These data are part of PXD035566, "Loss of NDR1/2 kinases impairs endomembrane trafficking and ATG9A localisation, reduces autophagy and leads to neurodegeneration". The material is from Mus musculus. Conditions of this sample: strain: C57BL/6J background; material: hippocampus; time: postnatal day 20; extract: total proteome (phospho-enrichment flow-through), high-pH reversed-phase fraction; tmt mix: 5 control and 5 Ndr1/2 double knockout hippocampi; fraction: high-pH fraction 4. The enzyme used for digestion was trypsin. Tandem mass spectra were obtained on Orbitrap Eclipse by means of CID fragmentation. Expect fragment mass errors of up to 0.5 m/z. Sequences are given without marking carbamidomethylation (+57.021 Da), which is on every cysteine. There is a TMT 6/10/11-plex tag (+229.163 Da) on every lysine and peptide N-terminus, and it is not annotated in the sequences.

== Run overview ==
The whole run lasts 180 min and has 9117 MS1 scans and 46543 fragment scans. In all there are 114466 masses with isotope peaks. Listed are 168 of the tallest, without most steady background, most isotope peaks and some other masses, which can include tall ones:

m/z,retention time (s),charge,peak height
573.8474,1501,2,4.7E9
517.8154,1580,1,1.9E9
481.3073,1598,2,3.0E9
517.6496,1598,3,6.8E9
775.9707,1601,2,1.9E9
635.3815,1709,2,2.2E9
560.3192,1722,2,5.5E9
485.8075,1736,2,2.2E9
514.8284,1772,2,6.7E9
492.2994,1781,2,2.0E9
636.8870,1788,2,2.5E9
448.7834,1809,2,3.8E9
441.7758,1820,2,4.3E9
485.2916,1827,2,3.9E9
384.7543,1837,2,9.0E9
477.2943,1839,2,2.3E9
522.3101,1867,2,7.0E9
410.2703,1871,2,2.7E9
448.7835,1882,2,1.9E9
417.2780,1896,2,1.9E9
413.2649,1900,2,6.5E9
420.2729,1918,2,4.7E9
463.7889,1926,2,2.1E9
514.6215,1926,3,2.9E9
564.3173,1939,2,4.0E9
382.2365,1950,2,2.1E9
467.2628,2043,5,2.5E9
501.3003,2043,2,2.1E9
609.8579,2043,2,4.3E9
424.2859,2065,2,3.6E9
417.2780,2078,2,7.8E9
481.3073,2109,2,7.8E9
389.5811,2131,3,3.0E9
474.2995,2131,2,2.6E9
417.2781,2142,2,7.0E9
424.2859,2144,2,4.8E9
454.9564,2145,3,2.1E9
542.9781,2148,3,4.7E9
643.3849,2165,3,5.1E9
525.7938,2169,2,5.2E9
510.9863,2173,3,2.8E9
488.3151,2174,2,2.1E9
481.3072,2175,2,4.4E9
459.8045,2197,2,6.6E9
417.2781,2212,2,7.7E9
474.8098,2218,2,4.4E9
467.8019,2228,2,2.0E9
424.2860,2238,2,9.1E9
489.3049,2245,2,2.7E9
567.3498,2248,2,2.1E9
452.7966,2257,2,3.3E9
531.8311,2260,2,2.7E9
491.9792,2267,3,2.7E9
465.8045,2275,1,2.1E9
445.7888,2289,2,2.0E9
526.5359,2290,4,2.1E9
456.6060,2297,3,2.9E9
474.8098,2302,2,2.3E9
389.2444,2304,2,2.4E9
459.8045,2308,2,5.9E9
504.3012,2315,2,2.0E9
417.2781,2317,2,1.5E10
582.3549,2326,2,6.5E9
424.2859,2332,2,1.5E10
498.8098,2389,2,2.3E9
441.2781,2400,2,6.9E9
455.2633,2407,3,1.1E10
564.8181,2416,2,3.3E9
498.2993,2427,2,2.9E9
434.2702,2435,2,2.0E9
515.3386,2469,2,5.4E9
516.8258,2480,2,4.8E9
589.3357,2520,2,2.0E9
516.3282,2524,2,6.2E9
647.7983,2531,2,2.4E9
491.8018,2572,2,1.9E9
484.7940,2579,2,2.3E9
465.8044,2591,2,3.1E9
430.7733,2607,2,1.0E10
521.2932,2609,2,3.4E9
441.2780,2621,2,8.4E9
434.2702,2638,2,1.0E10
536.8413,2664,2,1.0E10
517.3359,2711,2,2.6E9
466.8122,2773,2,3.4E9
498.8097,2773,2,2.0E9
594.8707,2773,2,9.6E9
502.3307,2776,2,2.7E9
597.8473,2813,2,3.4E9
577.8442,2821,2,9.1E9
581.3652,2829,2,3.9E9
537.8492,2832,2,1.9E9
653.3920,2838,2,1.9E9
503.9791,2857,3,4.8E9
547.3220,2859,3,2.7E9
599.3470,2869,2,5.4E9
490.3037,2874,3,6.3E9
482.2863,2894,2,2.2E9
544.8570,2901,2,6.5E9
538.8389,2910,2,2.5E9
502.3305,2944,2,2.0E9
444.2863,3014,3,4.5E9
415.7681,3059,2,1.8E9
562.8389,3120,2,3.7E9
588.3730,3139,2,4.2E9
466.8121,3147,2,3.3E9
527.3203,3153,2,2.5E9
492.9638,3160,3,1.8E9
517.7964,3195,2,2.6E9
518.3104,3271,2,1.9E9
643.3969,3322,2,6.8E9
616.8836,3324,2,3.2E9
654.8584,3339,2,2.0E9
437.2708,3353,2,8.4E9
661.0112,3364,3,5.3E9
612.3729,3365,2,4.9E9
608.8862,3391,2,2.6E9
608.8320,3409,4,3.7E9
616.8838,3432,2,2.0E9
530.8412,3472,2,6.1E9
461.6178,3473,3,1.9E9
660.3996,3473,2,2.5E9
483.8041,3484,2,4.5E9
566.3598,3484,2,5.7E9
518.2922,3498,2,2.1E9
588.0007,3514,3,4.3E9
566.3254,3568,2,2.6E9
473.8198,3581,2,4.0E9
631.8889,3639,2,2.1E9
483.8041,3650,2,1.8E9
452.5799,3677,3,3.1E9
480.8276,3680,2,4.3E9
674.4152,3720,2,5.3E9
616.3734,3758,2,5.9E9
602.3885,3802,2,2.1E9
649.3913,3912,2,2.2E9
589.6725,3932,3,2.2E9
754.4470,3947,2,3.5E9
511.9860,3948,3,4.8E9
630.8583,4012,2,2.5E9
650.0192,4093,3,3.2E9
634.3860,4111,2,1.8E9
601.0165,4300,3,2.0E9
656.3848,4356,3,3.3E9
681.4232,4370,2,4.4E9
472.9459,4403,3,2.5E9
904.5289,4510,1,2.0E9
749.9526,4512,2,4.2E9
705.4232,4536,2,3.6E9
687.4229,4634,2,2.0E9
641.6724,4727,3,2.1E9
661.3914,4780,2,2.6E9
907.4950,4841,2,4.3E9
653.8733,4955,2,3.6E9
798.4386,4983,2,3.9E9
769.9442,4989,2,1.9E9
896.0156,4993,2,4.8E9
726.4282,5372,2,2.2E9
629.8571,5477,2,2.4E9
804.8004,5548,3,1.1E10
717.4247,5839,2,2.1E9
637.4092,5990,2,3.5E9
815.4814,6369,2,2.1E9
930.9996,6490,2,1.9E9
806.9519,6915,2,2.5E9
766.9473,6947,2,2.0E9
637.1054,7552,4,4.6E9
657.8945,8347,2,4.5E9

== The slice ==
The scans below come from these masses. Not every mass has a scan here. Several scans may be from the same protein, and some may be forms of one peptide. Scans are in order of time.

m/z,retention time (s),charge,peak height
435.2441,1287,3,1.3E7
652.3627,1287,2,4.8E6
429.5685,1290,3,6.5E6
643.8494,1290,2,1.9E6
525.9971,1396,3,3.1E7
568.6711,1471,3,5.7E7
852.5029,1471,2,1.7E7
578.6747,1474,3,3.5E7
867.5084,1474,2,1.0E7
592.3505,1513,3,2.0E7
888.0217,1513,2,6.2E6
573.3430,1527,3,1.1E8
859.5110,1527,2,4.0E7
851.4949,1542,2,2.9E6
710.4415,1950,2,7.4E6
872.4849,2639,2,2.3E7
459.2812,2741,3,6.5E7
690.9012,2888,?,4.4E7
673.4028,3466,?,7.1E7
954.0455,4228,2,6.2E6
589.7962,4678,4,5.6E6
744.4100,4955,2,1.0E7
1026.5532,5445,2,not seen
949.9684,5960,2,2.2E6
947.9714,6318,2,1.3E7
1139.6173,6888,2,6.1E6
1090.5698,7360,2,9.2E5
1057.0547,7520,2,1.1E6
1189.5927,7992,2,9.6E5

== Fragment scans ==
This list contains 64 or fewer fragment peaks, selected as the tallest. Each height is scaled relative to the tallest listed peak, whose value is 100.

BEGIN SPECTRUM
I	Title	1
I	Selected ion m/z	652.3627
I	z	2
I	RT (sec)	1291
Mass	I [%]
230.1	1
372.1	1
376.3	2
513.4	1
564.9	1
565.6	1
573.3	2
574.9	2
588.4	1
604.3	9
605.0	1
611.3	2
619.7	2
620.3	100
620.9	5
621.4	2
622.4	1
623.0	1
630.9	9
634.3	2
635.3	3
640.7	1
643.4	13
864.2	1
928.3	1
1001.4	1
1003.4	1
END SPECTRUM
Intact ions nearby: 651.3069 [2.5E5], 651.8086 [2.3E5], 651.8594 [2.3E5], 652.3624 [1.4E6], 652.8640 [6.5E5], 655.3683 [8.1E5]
Likeliest peptide: AAGGSAM[+15.9949]HK [good]
Source protein: MKIAA1232 protein (Dlg3, Q80TH1)
Labelled peaks: 573.3 is b5+; 643.4 is prec-H2O++

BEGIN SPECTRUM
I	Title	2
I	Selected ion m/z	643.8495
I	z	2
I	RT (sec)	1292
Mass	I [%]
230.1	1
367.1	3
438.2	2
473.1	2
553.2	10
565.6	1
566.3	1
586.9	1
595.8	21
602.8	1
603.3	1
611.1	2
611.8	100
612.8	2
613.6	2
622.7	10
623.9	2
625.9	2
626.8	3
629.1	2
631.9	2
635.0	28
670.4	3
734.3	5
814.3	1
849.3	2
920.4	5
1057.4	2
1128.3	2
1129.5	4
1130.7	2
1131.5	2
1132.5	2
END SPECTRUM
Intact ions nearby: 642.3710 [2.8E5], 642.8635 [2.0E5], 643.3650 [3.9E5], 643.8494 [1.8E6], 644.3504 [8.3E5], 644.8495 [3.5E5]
Likeliest peptide: HADNM[+15.9949]PK [firm]
Source protein: Nck-associated protein 1 (Nckap1, P28660)
Labelled peaks: 367.1 is b1+; 438.2 is b2+; 473.1 is y2+; 553.2 is b3+; 635.0 is prec-H2O++; 734.3 is y4+; 814.3 is b5+; 849.3 is y5+; 920.4 is y6+

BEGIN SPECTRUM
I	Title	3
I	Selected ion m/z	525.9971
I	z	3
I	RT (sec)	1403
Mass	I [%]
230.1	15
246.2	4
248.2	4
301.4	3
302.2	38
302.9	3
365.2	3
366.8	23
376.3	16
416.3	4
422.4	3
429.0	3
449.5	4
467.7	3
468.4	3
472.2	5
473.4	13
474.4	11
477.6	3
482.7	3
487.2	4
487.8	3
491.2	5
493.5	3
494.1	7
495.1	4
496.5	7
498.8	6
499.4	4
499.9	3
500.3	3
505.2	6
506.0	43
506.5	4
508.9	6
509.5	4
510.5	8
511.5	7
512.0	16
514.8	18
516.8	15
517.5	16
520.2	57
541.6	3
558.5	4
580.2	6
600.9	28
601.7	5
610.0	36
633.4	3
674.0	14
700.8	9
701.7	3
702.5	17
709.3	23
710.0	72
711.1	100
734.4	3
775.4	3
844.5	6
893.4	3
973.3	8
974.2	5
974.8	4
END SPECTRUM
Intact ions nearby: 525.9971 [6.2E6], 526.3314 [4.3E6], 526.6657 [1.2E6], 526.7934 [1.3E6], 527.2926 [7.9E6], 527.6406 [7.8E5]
Likeliest peptide: QEKEKAR [good]
Source protein: S phase cyclin A-associated protein in the ER (Scaper, F8VQ70)
Labelled peaks: 246.2 is y2+; 302.2 is y3++; 366.8 is y4++; 520.2 is prec-H2O+++; 600.9 is y6-H2O++; 610.0 is y6++; 844.5 is b3+

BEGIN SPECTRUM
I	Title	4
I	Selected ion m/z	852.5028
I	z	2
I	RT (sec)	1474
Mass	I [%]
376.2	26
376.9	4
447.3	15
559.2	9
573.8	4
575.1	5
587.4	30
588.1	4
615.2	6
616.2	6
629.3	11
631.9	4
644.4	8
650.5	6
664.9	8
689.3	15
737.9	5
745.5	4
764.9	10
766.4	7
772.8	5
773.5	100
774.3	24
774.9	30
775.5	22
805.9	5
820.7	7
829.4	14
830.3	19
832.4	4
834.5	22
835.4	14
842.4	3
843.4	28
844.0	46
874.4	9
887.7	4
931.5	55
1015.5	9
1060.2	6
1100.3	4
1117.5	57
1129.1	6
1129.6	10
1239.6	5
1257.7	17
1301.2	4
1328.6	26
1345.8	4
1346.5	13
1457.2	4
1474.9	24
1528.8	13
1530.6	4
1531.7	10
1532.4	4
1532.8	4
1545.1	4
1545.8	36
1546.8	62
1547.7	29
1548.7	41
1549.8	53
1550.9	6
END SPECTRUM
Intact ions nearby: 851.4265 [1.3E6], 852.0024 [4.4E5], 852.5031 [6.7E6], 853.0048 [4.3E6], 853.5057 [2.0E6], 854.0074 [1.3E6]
Likeliest peptide: KGEGGQNQAK [firm]
Source protein: Ribosome-binding protein 1 (Rrbp1, Q99PL5)
Labelled peaks: 376.2 is y1+; 447.3 is y2+; 559.2 is y9++ or a1+; 587.4 is b1+; 629.3 is b8++; 644.4 is b2+; 689.3 is y4+; 745.5 is a3+; 773.5 is b3+; 774.3 is b3+ isotope; 830.3 is b4+; 843.4 is prec-H2O++; 874.4 is y6+; 931.5 is y7+; 1015.5 is b6+; 1117.5 is y9+; 1129.6 is b7+; 1239.6 is b8-H2O+; 1257.7 is b8+; 1328.6 is b9+

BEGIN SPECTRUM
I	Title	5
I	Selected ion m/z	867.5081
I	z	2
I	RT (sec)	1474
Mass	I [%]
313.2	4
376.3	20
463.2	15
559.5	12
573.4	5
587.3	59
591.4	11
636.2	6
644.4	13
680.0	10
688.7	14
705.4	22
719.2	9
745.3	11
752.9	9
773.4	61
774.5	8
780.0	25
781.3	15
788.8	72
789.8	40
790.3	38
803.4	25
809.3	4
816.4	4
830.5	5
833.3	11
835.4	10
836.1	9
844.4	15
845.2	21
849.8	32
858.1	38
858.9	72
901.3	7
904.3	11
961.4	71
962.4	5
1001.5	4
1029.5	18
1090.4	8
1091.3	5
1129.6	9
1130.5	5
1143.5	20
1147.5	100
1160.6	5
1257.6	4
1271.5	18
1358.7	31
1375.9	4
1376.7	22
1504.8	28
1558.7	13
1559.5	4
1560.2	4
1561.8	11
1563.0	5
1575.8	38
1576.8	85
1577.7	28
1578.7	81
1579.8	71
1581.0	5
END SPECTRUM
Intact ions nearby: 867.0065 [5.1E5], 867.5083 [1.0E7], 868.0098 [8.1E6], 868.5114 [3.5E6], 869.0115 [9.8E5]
Likeliest peptide: KGEGAQNQSK [firm]
Source protein: Ribosome-binding protein 1 (Rrbp1, Q99PL5)
Labelled peaks: 376.3 is y1+; 463.2 is y2+; 559.5 is a1+; 573.4 is y3-H2O+; 587.3 is b1+; 591.4 is y3+; 636.2 is b8++; 644.4 is b2+; 680.0 is b9++; 705.4 is y4+; 745.3 is a3+; 773.4 is b3+; 774.5 is b3+ isotope; 816.4 is y5-NH3+; 830.5 is b4+; 833.3 is y5+; 858.9 is prec-H2O++; 901.3 is b5+; 904.3 is y6+; 961.4 is y7+; 962.4 is y7+ isotope; 1001.5 is a6+; 1029.5 is b6+; 1090.4 is y8+; 1091.3 is y8+ isotope; 1129.6 is y9-H2O+; 1143.5 is b7+; 1147.5 is y9+; 1271.5 is b8+; 1358.7 is b9+

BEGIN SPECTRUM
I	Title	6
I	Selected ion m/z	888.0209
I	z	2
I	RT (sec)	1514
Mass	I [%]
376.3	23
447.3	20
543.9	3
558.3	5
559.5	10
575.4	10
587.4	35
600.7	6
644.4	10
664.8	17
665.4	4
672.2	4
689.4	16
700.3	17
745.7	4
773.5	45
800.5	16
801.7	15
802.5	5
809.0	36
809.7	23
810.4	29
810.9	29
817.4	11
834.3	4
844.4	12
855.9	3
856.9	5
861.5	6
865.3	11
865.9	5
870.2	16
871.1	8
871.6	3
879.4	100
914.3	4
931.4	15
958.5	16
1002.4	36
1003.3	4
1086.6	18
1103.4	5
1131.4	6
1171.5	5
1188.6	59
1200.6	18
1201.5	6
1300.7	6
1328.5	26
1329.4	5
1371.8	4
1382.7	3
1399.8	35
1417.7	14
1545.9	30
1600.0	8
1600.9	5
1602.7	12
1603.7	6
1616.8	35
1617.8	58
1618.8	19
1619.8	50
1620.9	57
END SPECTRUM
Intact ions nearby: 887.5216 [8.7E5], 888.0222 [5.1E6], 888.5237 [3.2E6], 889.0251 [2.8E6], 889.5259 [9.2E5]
Likeliest peptide: KGEANQNQAK [firm]
Source protein: Ribosome-binding protein 1 (Rrbp1, Q99PL5)
Labelled peaks: 376.3 is y1+; 447.3 is y2+; 543.9 is b6++; 558.3 is y3-NH3+; 559.5 is a1+; 575.4 is y3+; 587.4 is b1+; 644.4 is b2+; 664.8 is b8++; 689.4 is y4+; 700.3 is b9++; 773.5 is b3+; 800.5 is y5-NH3+; 817.4 is y5+; 844.4 is b4+; 879.4 is prec-H2O++; 931.4 is y6+; 958.5 is b5+; 1002.4 is y7+; 1003.3 is y7+ isotope; 1086.6 is b6+; 1171.5 is y9-NH3+; 1188.6 is y9+; 1200.6 is b7+; 1201.5 is b7+ isotope; 1300.7 is a8+; 1371.8 is a9+; 1382.7 is b9-NH3+; 1399.8 is b9+

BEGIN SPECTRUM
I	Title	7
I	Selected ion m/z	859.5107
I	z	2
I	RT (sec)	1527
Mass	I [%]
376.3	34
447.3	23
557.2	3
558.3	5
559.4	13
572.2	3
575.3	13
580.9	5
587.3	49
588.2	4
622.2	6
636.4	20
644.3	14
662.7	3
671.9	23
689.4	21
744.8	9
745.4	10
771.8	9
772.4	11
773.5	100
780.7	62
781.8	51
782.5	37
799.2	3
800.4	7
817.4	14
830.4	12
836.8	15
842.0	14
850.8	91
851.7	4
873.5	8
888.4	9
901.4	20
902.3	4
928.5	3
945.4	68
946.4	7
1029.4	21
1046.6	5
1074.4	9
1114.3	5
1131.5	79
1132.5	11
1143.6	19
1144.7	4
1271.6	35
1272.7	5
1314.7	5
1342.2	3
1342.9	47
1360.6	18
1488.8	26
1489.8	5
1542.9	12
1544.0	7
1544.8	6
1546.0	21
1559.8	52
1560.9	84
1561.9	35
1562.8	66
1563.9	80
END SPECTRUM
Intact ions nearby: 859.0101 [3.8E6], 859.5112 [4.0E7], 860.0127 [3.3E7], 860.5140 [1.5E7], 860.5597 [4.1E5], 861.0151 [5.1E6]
Likeliest peptide: KGEGAQNQAK [firm]
Source protein: Ribosome-binding protein 1 (Rrbp1, Q99PL5)
Labelled peaks: 376.3 is y1+; 447.3 is y2+; 558.3 is y3-NH3+; 559.4 is a1+; 575.3 is y3+; 587.3 is b1+; 588.2 is b1+ isotope; 636.4 is b8++; 644.3 is b2+; 671.9 is b9++; 689.4 is y4+; 745.4 is a3+; 773.5 is b3+; 800.4 is y5-NH3+; 817.4 is y5+; 830.4 is b4+; 850.8 is prec-H2O++; 873.5 is a5+; 888.4 is y6+; 901.4 is b5+; 902.3 is b5+ isotope; 928.5 is y7-NH3+; 945.4 is y7+; 946.4 is y7+ isotope; 1029.4 is b6+; 1074.4 is y8+; 1131.5 is y9+; 1132.5 is y9+ isotope; 1143.6 is b7+; 1144.7 is b7+ isotope; 1271.6 is b8+; 1272.7 is b8+ isotope; 1314.7 is a9+

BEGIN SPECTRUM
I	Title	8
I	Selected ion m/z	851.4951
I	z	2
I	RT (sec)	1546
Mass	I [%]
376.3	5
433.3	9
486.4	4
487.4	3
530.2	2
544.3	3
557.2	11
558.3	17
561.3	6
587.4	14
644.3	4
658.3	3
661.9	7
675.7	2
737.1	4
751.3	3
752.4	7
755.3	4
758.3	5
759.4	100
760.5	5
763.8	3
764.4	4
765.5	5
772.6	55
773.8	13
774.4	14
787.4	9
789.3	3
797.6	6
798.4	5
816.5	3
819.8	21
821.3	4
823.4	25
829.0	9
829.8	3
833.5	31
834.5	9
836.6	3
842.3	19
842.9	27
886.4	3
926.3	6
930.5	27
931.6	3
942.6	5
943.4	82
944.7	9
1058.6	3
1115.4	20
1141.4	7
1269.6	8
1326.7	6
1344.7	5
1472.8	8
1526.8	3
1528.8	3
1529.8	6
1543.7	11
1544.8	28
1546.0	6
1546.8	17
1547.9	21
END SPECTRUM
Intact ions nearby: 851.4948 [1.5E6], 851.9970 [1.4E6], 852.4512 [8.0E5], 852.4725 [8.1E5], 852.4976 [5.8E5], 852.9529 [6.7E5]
Likeliest peptide: KGDGNPNQGK [firm]
Source protein: Ribosome-binding protein 1 (Rrbp1, Q99PL5)
Labelled peaks: 376.3 is y1+; 433.3 is y2+; 544.3 is y3-NH3+; 558.3 is y9++; 561.3 is y3+; 587.4 is b1+; 644.3 is b2+; 658.3 is y4-NH3+; 755.3 is y5-NH3+; 759.4 is b3+; 760.5 is b3+ isotope; 772.6 is y5+; 816.5 is b4+; 842.3 is prec-H2O++; 886.4 is y6+; 930.5 is b5+; 931.6 is b5+ isotope; 943.4 is y7+; 1058.6 is y8+; 1115.4 is y9+; 1141.4 is b7+; 1269.6 is b8+; 1326.7 is b9+

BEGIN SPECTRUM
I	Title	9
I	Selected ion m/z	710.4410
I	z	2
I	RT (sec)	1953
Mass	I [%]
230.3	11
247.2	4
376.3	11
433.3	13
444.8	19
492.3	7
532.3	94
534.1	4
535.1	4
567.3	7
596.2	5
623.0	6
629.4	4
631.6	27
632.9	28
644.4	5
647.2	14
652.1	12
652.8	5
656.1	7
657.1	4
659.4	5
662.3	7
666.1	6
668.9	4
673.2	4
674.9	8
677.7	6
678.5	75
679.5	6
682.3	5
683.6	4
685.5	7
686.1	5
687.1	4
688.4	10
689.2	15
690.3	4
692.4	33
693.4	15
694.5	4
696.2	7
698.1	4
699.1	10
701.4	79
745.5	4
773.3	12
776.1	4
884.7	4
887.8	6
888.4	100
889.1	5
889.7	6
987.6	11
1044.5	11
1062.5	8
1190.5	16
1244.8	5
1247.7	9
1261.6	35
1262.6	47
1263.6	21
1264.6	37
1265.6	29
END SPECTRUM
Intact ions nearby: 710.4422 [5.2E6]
Likeliest peptide: GKEDVGK [firm]
Source protein: Protein RER1 (Rer1, Q9CQU3)
Labelled peaks: 376.3 is y1+; 433.3 is y2+; 444.8 is b4++; 532.3 is y3+; 567.3 is y6++; 629.4 is y4-H2O+; 644.4 is b2+; 647.2 is y4+; 701.4 is prec-H2O++; 745.5 is a3+; 773.3 is b3+; 888.4 is b4+; 987.6 is b5+; 1044.5 is b6+

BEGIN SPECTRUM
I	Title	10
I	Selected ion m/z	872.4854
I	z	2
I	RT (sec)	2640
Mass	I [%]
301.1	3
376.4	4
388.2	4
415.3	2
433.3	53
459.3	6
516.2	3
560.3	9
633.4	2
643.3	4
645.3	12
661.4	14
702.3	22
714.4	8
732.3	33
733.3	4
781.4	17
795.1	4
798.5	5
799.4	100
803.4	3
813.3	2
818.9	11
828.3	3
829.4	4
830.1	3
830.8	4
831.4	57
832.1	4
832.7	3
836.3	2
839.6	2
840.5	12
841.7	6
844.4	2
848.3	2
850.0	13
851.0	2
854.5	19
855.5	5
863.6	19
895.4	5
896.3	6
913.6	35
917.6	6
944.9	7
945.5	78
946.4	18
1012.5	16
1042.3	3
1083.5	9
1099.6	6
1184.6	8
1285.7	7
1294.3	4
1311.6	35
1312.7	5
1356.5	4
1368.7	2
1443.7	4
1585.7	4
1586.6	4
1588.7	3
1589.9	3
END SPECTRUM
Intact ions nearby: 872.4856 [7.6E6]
Likeliest peptide: ASATTAVNPGPDGK [firm]
Source protein: Beta-crystallin B1 (Crybb1, Q9WVJ5)
Labelled peaks: 301.1 is b1+; 388.2 is b2+; 415.3 is y2-H2O+; 433.3 is y2+; 459.3 is b3+; 560.3 is b4+; 633.4 is a5+; 645.3 is y4+; 661.4 is b5+; 702.3 is y5+; 714.4 is b6-H2O+; 732.3 is b6+; 733.3 is b6+ isotope; 781.4 is y6-H2O+; 799.4 is y6+; 803.4 is a7+; 813.3 is b7-H2O+; 831.4 is b7+; 863.6 is prec-H2O++; 895.4 is y7-H2O+; 913.6 is y7+; 945.5 is b8+; 946.4 is b8+ isotope; 1012.5 is y8+; 1083.5 is y9+; 1099.6 is b10+; 1184.6 is y10+; 1285.7 is y11+; 1311.6 is b12+; 1312.7 is b12+ isotope; 1356.5 is y12+; 1368.7 is b13+; 1443.7 is y13+

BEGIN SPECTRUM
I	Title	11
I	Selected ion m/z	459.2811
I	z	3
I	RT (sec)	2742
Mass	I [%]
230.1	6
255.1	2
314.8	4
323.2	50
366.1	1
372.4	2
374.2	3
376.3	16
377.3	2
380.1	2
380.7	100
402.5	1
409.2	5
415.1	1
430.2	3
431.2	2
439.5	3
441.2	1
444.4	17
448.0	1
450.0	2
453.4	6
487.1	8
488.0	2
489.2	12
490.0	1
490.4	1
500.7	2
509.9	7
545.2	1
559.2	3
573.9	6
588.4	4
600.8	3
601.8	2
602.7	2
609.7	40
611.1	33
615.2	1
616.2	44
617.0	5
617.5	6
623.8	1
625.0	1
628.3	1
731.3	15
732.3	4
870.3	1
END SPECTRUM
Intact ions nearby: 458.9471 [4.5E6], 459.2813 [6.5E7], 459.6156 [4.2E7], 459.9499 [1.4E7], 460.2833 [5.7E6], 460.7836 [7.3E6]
Likeliest peptide: GSIEDRLK [firm]
Source protein: Nck-associated protein 1 (Nckap1, P28660)
Labelled peaks: 323.2 is y3++; 374.2 is b2+; 376.3 is y1+; 377.3 is y1+ isotope; 380.7 is y4++; 444.4 is b6++; 487.1 is b3+; 488.0 is b3+ isotope; 489.2 is y2+; 500.7 is b7++; 616.2 is b4+; 731.3 is b5+; 732.3 is b5+ isotope

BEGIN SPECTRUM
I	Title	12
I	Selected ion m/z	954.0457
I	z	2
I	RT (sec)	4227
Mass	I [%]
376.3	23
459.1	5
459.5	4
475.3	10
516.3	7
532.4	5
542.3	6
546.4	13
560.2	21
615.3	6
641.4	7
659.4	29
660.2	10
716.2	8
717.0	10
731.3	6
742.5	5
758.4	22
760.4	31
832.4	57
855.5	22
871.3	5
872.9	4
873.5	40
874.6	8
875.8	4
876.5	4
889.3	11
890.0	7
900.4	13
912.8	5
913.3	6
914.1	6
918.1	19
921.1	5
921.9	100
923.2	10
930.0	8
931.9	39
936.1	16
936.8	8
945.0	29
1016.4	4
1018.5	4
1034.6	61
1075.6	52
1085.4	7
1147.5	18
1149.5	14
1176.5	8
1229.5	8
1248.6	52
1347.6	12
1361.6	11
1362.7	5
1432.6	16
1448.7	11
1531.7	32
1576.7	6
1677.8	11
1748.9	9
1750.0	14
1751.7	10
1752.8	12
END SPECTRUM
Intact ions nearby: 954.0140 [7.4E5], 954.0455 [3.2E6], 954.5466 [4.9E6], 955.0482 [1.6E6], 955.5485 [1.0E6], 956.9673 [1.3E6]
Likeliest peptide: TQTVTISDTANAVK [firm]
Source protein: Protein 4.1 (Epb41, P48193)
Labelled peaks: 376.3 is y1+; 459.1 is b2+; 475.3 is y2+; 532.4 is a3+; 542.3 is b3-H2O+; 546.4 is y3+; 560.2 is b3+; 641.4 is b4-H2O+; 659.4 is b4+; 731.3 is y5+; 742.5 is b5-H2O+; 760.4 is b5+; 832.4 is y6+; 855.5 is b6-H2O+; 873.5 is b6+; 874.6 is b6+ isotope; 945.0 is prec-H2O++; 1016.4 is y8-H2O+; 1034.6 is y8+; 1075.6 is b8+; 1147.5 is y9+; 1176.5 is b9+; 1229.5 is b10-H2O+; 1248.6 is y10+; 1347.6 is y11+; 1361.6 is b11+; 1362.7 is b11+ isotope; 1432.6 is b12+; 1448.7 is y12+; 1531.7 is b13+; 1576.7 is y13+

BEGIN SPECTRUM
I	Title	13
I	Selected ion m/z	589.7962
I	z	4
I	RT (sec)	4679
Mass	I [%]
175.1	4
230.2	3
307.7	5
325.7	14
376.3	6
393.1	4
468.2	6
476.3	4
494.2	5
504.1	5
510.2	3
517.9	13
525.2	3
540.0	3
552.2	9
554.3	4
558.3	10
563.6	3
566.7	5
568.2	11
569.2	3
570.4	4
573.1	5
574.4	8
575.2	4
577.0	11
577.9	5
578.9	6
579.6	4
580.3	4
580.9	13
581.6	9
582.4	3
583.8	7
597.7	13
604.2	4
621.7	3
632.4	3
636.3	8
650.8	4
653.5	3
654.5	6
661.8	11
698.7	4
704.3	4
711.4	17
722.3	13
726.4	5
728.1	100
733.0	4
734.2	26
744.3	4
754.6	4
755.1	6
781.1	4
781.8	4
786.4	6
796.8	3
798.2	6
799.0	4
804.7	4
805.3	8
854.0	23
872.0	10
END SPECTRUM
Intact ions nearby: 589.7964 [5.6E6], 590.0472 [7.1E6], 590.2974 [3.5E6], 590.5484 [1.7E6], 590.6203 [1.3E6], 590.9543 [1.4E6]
Likeliest peptide: RVEFSGECLNLGDRGFDR [firm]
Source protein: Beta-crystallin B1 (Crybb1, Q9WVJ5)
Labelled peaks: 175.1 is y1+; 325.7 is y5++; 494.2 is y4+; 517.9 is b7++; 581.6 is y10++ or y15+++; 597.7 is b8++; 632.4 is y5-H2O+; 661.8 is y11++; 711.4 is b10++; 726.4 is y12++; 728.1 is b17+++; 854.0 is b13++; 872.0 is y15++

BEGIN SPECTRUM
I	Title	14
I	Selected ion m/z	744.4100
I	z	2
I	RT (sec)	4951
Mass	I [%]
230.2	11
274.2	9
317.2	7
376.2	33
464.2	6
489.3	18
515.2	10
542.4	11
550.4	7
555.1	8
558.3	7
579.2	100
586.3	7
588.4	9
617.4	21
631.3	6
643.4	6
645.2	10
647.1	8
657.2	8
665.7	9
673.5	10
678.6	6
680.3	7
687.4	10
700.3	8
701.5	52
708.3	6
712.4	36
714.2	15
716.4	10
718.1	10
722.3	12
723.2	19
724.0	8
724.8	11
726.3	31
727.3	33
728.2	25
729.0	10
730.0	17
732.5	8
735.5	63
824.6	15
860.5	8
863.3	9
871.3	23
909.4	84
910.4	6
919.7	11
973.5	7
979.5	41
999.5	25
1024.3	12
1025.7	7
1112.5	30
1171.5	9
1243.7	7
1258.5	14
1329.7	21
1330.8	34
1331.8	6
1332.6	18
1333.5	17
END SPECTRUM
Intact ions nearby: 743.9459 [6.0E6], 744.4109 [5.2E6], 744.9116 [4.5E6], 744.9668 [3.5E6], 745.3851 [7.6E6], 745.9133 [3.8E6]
Likeliest peptide: SFDYEQIK [firm]
Source protein: MKIAA1400 protein (Pcdh10, Q80TE2)
Labelled peaks: 317.2 is b1+; 376.2 is y1+; 464.2 is b2+; 489.3 is y2+; 579.2 is b3+; 586.3 is y7++; 617.4 is y3+; 735.5 is prec-H2O++; 871.3 is b5+; 909.4 is y5+; 910.4 is y5+ isotope; 999.5 is b6+; 1024.3 is y6+; 1112.5 is b7+; 1171.5 is y7+

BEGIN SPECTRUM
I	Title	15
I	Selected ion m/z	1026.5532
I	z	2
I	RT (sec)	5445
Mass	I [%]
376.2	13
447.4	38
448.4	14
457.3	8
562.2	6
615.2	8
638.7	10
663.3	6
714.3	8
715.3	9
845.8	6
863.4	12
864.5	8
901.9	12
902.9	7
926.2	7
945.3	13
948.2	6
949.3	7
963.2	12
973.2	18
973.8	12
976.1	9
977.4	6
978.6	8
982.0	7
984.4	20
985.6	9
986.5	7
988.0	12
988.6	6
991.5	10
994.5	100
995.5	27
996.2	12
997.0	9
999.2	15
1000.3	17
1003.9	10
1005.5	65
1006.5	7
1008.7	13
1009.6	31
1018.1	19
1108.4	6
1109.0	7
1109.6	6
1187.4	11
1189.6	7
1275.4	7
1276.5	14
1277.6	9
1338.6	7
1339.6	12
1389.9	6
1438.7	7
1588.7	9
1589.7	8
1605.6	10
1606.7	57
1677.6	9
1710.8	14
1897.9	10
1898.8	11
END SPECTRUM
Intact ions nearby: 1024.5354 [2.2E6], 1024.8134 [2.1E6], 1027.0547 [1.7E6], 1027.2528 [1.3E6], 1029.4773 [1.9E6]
Likeliest peptide: INGTVTENMSLTDAK [firm]
Source protein: Tight junction protein 1 (Tjp1, P39447)
Labelled peaks: 376.2 is y1+; 447.4 is y2+; 448.4 is y2+ isotope; 457.3 is b2+; 562.2 is y3+; 615.2 is b4+; 663.3 is y4+; 714.3 is b5+; 863.4 is y6+; 864.5 is y6+ isotope; 977.4 is y7-NH3+; 994.5 is y7+; 995.5 is y7+ isotope; 1108.4 is y8+; 1189.6 is b9+; 1276.5 is b10+; 1277.6 is b10+ isotope; 1338.6 is y10+; 1588.7 is b13-NH3+; 1589.7 is b13-NH3+ isotope; 1605.6 is b13+

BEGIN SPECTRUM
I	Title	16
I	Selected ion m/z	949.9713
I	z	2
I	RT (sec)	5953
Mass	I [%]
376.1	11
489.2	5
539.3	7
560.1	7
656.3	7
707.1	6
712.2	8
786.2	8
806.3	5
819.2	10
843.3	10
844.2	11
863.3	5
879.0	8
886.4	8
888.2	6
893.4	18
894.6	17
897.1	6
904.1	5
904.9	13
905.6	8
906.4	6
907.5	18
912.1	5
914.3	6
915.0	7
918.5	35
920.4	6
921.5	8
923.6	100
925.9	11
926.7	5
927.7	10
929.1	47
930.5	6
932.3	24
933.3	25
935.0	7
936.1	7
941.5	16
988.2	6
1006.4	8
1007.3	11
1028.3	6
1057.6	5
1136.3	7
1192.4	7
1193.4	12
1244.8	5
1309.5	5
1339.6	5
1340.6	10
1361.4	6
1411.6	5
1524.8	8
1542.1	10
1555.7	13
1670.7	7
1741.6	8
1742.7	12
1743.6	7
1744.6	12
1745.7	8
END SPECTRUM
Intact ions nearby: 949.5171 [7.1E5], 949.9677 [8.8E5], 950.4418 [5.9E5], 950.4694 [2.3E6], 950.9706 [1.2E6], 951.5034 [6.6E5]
Likeliest peptide: DGSAFGEYGGW[+3.9949]YK [tentative]
Source protein: Kinesin light chain (Klc1, A0A5F8MPZ2), if the peptide is right
Labelled peaks: 376.1 is y1+; 489.2 is b3+; 539.3 is y2+; 560.1 is b4+; 707.1 is b5+; 712.2 is y3-NH3+; 786.2 is y4+; 843.3 is y5+; 893.4 is b7+; 1006.4 is y6+; 1028.3 is a8+; 1192.4 is y8+; 1339.6 is y9+

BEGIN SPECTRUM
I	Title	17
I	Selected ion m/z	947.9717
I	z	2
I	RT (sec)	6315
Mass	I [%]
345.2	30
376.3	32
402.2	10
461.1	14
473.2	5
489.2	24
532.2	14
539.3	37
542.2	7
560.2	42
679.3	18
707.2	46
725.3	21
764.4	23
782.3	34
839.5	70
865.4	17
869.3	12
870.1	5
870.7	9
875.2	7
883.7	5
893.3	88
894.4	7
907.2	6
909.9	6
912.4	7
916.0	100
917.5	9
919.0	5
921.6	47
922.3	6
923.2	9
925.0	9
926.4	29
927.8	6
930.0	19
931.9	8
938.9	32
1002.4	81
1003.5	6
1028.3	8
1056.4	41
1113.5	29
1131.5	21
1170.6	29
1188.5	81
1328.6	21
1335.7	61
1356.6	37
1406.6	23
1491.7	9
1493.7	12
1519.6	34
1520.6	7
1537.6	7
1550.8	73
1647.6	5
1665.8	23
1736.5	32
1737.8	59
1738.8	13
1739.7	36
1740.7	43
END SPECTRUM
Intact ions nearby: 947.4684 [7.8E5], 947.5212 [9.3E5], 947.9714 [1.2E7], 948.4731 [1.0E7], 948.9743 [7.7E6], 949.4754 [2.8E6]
Likeliest peptide: DGSAFGEYGGWYK [firm]
Source protein: Kinesin light chain (Klc1, A0A5F8MPZ2)
Labelled peaks: 345.2 is b1+; 376.3 is y1+; 402.2 is b2+; 461.1 is a3+; 489.2 is b3+; 532.2 is a4+; 539.3 is y2+; 542.2 is b4-H2O+; 560.2 is b4+; 679.3 is a5+; 707.2 is b5+; 725.3 is y3+; 764.4 is b6+; 782.3 is y4+; 839.5 is y5+; 865.4 is a7+; 875.2 is b7-H2O+; 893.3 is b7+; 894.4 is b7+ isotope; 938.9 is prec-H2O++; 1002.4 is y6+; 1003.5 is y6+ isotope; 1056.4 is b8+; 1113.5 is b9+; 1131.5 is y7+; 1170.6 is b10+; 1188.5 is y8+; 1328.6 is a11+; 1335.7 is y9+; 1356.6 is b11+; 1406.6 is y10+; 1491.7 is a12+; 1493.7 is y11+; 1519.6 is b12+; 1520.6 is b12+ isotope; 1550.8 is y12+

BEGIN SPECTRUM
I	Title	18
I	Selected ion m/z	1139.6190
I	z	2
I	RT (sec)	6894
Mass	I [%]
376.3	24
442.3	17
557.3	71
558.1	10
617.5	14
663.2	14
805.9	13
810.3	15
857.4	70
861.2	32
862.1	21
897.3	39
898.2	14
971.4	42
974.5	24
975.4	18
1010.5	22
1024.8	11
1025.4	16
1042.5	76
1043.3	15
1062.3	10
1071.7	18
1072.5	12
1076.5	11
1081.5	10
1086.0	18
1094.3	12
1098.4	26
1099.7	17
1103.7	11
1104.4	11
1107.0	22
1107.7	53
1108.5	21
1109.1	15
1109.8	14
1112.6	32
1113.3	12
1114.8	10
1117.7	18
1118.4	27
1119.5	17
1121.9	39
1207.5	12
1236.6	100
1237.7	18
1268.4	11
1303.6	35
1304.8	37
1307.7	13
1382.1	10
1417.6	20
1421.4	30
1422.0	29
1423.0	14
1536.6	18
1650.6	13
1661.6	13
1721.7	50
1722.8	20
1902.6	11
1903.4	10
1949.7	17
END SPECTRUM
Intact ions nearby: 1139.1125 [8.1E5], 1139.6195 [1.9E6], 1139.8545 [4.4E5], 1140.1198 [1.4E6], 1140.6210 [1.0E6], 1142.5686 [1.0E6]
Likeliest peptide: VLDANDNAPEISFSTVK [firm]
Source protein: MKIAA1400 protein (Pcdh10, Q80TE2)
Labelled peaks: 376.3 is y1+; 442.3 is b2+; 557.3 is b3+; 558.1 is b3+ isotope; 663.2 is y4+; 810.3 is y5+; 857.4 is b6+; 861.2 is y14++; 897.3 is y6+; 898.2 is y6+ isotope; 971.4 is b7+; 1010.5 is y7+; 1025.4 is b8-NH3+; 1042.5 is b8+; 1236.6 is y9+; 1237.7 is y9+ isotope; 1268.4 is b10+; 1307.7 is y10+; 1421.4 is y11+; 1536.6 is y12+; 1650.6 is y13+; 1721.7 is y14+; 1722.8 is y14+ isotope; 1902.6 is b16+; 1949.7 is y16+

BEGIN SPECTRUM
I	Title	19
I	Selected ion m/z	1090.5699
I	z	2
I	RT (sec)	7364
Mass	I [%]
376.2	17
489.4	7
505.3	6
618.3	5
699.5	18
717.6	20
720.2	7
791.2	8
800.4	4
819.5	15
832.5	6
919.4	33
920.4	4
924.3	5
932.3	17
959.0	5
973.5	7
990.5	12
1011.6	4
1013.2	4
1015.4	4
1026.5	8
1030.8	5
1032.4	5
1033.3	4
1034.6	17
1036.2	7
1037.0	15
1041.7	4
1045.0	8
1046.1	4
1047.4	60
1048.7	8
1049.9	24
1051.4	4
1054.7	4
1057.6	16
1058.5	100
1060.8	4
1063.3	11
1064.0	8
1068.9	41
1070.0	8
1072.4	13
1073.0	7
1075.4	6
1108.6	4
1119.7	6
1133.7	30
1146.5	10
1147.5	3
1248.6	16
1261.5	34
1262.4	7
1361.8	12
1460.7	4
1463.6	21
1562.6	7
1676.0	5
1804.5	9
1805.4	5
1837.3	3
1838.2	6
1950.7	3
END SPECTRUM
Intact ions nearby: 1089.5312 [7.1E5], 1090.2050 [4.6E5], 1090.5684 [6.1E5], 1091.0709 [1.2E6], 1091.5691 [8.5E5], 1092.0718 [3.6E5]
Likeliest peptide: LGCCVIDVDSDVLEK [firm]
Source protein: Threonine synthase-like 1 (Thnsl1, Q8BH55)
Labelled peaks: 376.2 is y1+; 505.3 is y2+; 618.3 is y3+; 699.5 is y4-H2O+; 717.6 is y4+; 720.2 is b4+; 791.2 is a5+; 819.5 is b5+; 832.5 is y5+; 919.4 is y6+; 920.4 is y6+ isotope; 932.3 is b6+; 1034.6 is y7+; 1047.4 is b7+; 1133.7 is y8+; 1146.5 is b8+; 1147.5 is b8+ isotope; 1248.6 is y9+; 1261.5 is b9+; 1262.4 is b9+ isotope; 1361.8 is y10+; 1460.7 is y11+; 1463.6 is b11+; 1562.6 is b12+; 1804.5 is b14+; 1805.4 is b14+ isotope

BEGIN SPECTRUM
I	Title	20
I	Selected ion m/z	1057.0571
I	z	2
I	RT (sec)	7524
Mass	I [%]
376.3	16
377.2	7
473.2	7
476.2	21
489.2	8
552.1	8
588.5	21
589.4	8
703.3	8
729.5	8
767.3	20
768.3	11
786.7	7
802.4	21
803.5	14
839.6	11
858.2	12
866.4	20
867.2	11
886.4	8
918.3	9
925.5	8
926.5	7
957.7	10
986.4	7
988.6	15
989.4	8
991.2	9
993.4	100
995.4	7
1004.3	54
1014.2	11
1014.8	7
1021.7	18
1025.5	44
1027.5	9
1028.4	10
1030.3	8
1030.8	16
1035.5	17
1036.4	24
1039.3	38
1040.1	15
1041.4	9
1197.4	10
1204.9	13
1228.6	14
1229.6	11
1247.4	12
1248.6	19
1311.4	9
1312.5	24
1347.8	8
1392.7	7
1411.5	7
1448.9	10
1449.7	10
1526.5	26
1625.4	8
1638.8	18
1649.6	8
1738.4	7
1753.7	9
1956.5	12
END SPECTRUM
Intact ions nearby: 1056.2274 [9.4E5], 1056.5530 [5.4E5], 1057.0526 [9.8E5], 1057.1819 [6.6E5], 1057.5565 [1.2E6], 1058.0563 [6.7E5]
Likeliest peptide: MDYQVCVADVDVLK [firm]
Source protein: Threonine synthase-like 1 (Thnsl1, Q8BH55)
Labelled peaks: 376.3 is y1+; 476.2 is b2+; 489.2 is y2+; 588.5 is y3+; 589.4 is y3+ isotope; 767.3 is b4+; 768.3 is b4+ isotope; 866.4 is b5+; 867.2 is b5+ isotope; 988.6 is y7+; 1392.7 is b10-H2O+

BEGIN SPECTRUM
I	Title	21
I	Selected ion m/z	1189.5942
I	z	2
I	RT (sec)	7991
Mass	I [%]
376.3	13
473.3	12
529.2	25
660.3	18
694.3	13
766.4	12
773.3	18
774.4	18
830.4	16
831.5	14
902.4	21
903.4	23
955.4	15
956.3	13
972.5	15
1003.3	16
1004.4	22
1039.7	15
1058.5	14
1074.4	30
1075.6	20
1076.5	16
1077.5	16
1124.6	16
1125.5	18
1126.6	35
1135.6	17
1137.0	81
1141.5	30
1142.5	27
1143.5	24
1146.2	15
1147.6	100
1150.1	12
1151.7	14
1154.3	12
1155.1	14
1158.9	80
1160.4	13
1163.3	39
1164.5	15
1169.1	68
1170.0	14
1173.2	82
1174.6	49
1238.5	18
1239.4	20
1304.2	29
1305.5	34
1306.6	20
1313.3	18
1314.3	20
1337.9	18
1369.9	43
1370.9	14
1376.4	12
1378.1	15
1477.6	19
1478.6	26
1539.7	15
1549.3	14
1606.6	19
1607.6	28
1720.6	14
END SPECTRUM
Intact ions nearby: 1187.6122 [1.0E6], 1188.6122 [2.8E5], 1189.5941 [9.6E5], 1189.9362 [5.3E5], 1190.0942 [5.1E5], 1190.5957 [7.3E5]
Likeliest peptide: LGEMIETAYGENFACSK [good]
Source protein: Threonine synthase-like 1 (Thnsl1, Q8BH55)
Labelled peaks: 376.3 is y1+; 529.2 is b3+; 660.3 is b4+; 694.3 is y4+; 773.3 is b5+; 902.4 is b6+; 955.4 is y6+; 1074.4 is b8+; 1075.6 is b8+ isotope; 1141.5 is y8+; 1142.5 is y8+ isotope

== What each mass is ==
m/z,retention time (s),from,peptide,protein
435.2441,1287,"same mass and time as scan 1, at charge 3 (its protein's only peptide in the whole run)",AAGGSAM[+15.9949]HK,Dlg3 (rests on one peptide)
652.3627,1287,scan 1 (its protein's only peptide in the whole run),AAGGSAM[+15.9949]HK,Dlg3 (rests on one peptide)
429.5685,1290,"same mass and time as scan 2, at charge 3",HADNM[+15.9949]PK,Nckap1
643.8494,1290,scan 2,HADNM[+15.9949]PK,Nckap1
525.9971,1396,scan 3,QEKEKAR,Scaper
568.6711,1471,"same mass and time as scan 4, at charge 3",KGEGGQNQAK,Rrbp1
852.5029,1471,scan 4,KGEGGQNQAK,Rrbp1
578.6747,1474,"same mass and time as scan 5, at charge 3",KGEGAQNQSK,Rrbp1
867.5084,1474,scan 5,KGEGAQNQSK,Rrbp1
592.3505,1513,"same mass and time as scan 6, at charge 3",KGEANQNQAK,Rrbp1
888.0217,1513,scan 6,KGEANQNQAK,Rrbp1
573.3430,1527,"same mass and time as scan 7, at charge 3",KGEGAQNQAK,Rrbp1
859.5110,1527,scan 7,KGEGAQNQAK,Rrbp1
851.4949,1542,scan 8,KGDGNPNQGK,Rrbp1
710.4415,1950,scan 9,GKEDVGK,Rer1
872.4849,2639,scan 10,ASATTAVNPGPDGK,Crybb1
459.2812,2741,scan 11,GSIEDRLK,Nckap1
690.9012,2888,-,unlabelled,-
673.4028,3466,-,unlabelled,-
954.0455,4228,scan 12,TQTVTISDTANAVK,Epb41
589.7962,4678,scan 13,RVEFSGECLNLGDRGFDR,Crybb1
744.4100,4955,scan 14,SFDYEQIK,Pcdh10
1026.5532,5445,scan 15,INGTVTENMSLTDAK,Tjp1
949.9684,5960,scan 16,DGSAFGEYGGW[+3.9949]YK (only a guess),"Klc1, if the peptide is right"
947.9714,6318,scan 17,DGSAFGEYGGWYK,Klc1
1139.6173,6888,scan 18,VLDANDNAPEISFSTVK,Pcdh10
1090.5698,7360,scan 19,LGCCVIDVDSDVLEK,Thnsl1
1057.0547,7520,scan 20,MDYQVCVADVDVLK,Thnsl1
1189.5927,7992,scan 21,LGEMIETAYGENFACSK,Thnsl1

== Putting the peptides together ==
- Scans 2 and 11: 2 peptides of Nck-associated protein 1 (Nckap1, P28660). These scans cover residues 388-394 and 1049-1056 of its 1128 residues.
- Scans 4, 5, 6, 7 and 8: 5 peptides of Ribosome-binding protein 1 (Rrbp1, Q99PL5). These scans cover residues 220-229, 260-269, 320-329, 391-400 and 722-731 of its 1605 residues.
- Scans 10 and 13: 2 peptides of Beta-crystallin B1 (Crybb1, Q9WVJ5). These scans cover residues 7-20 and 71-88 of its 250 residues.
- Scans 14 and 18: 2 peptides of MKIAA1400 protein (Pcdh10, Q80TE2). These scans cover residues 406-422 and 588-595 of its 1098 residues.
- Scans 19, 20 and 21: 3 peptides of Threonine synthase-like 1 (Thnsl1, Q8BH55). These scans cover residues 79-93, 310-326 and 718-731 of its 747 residues.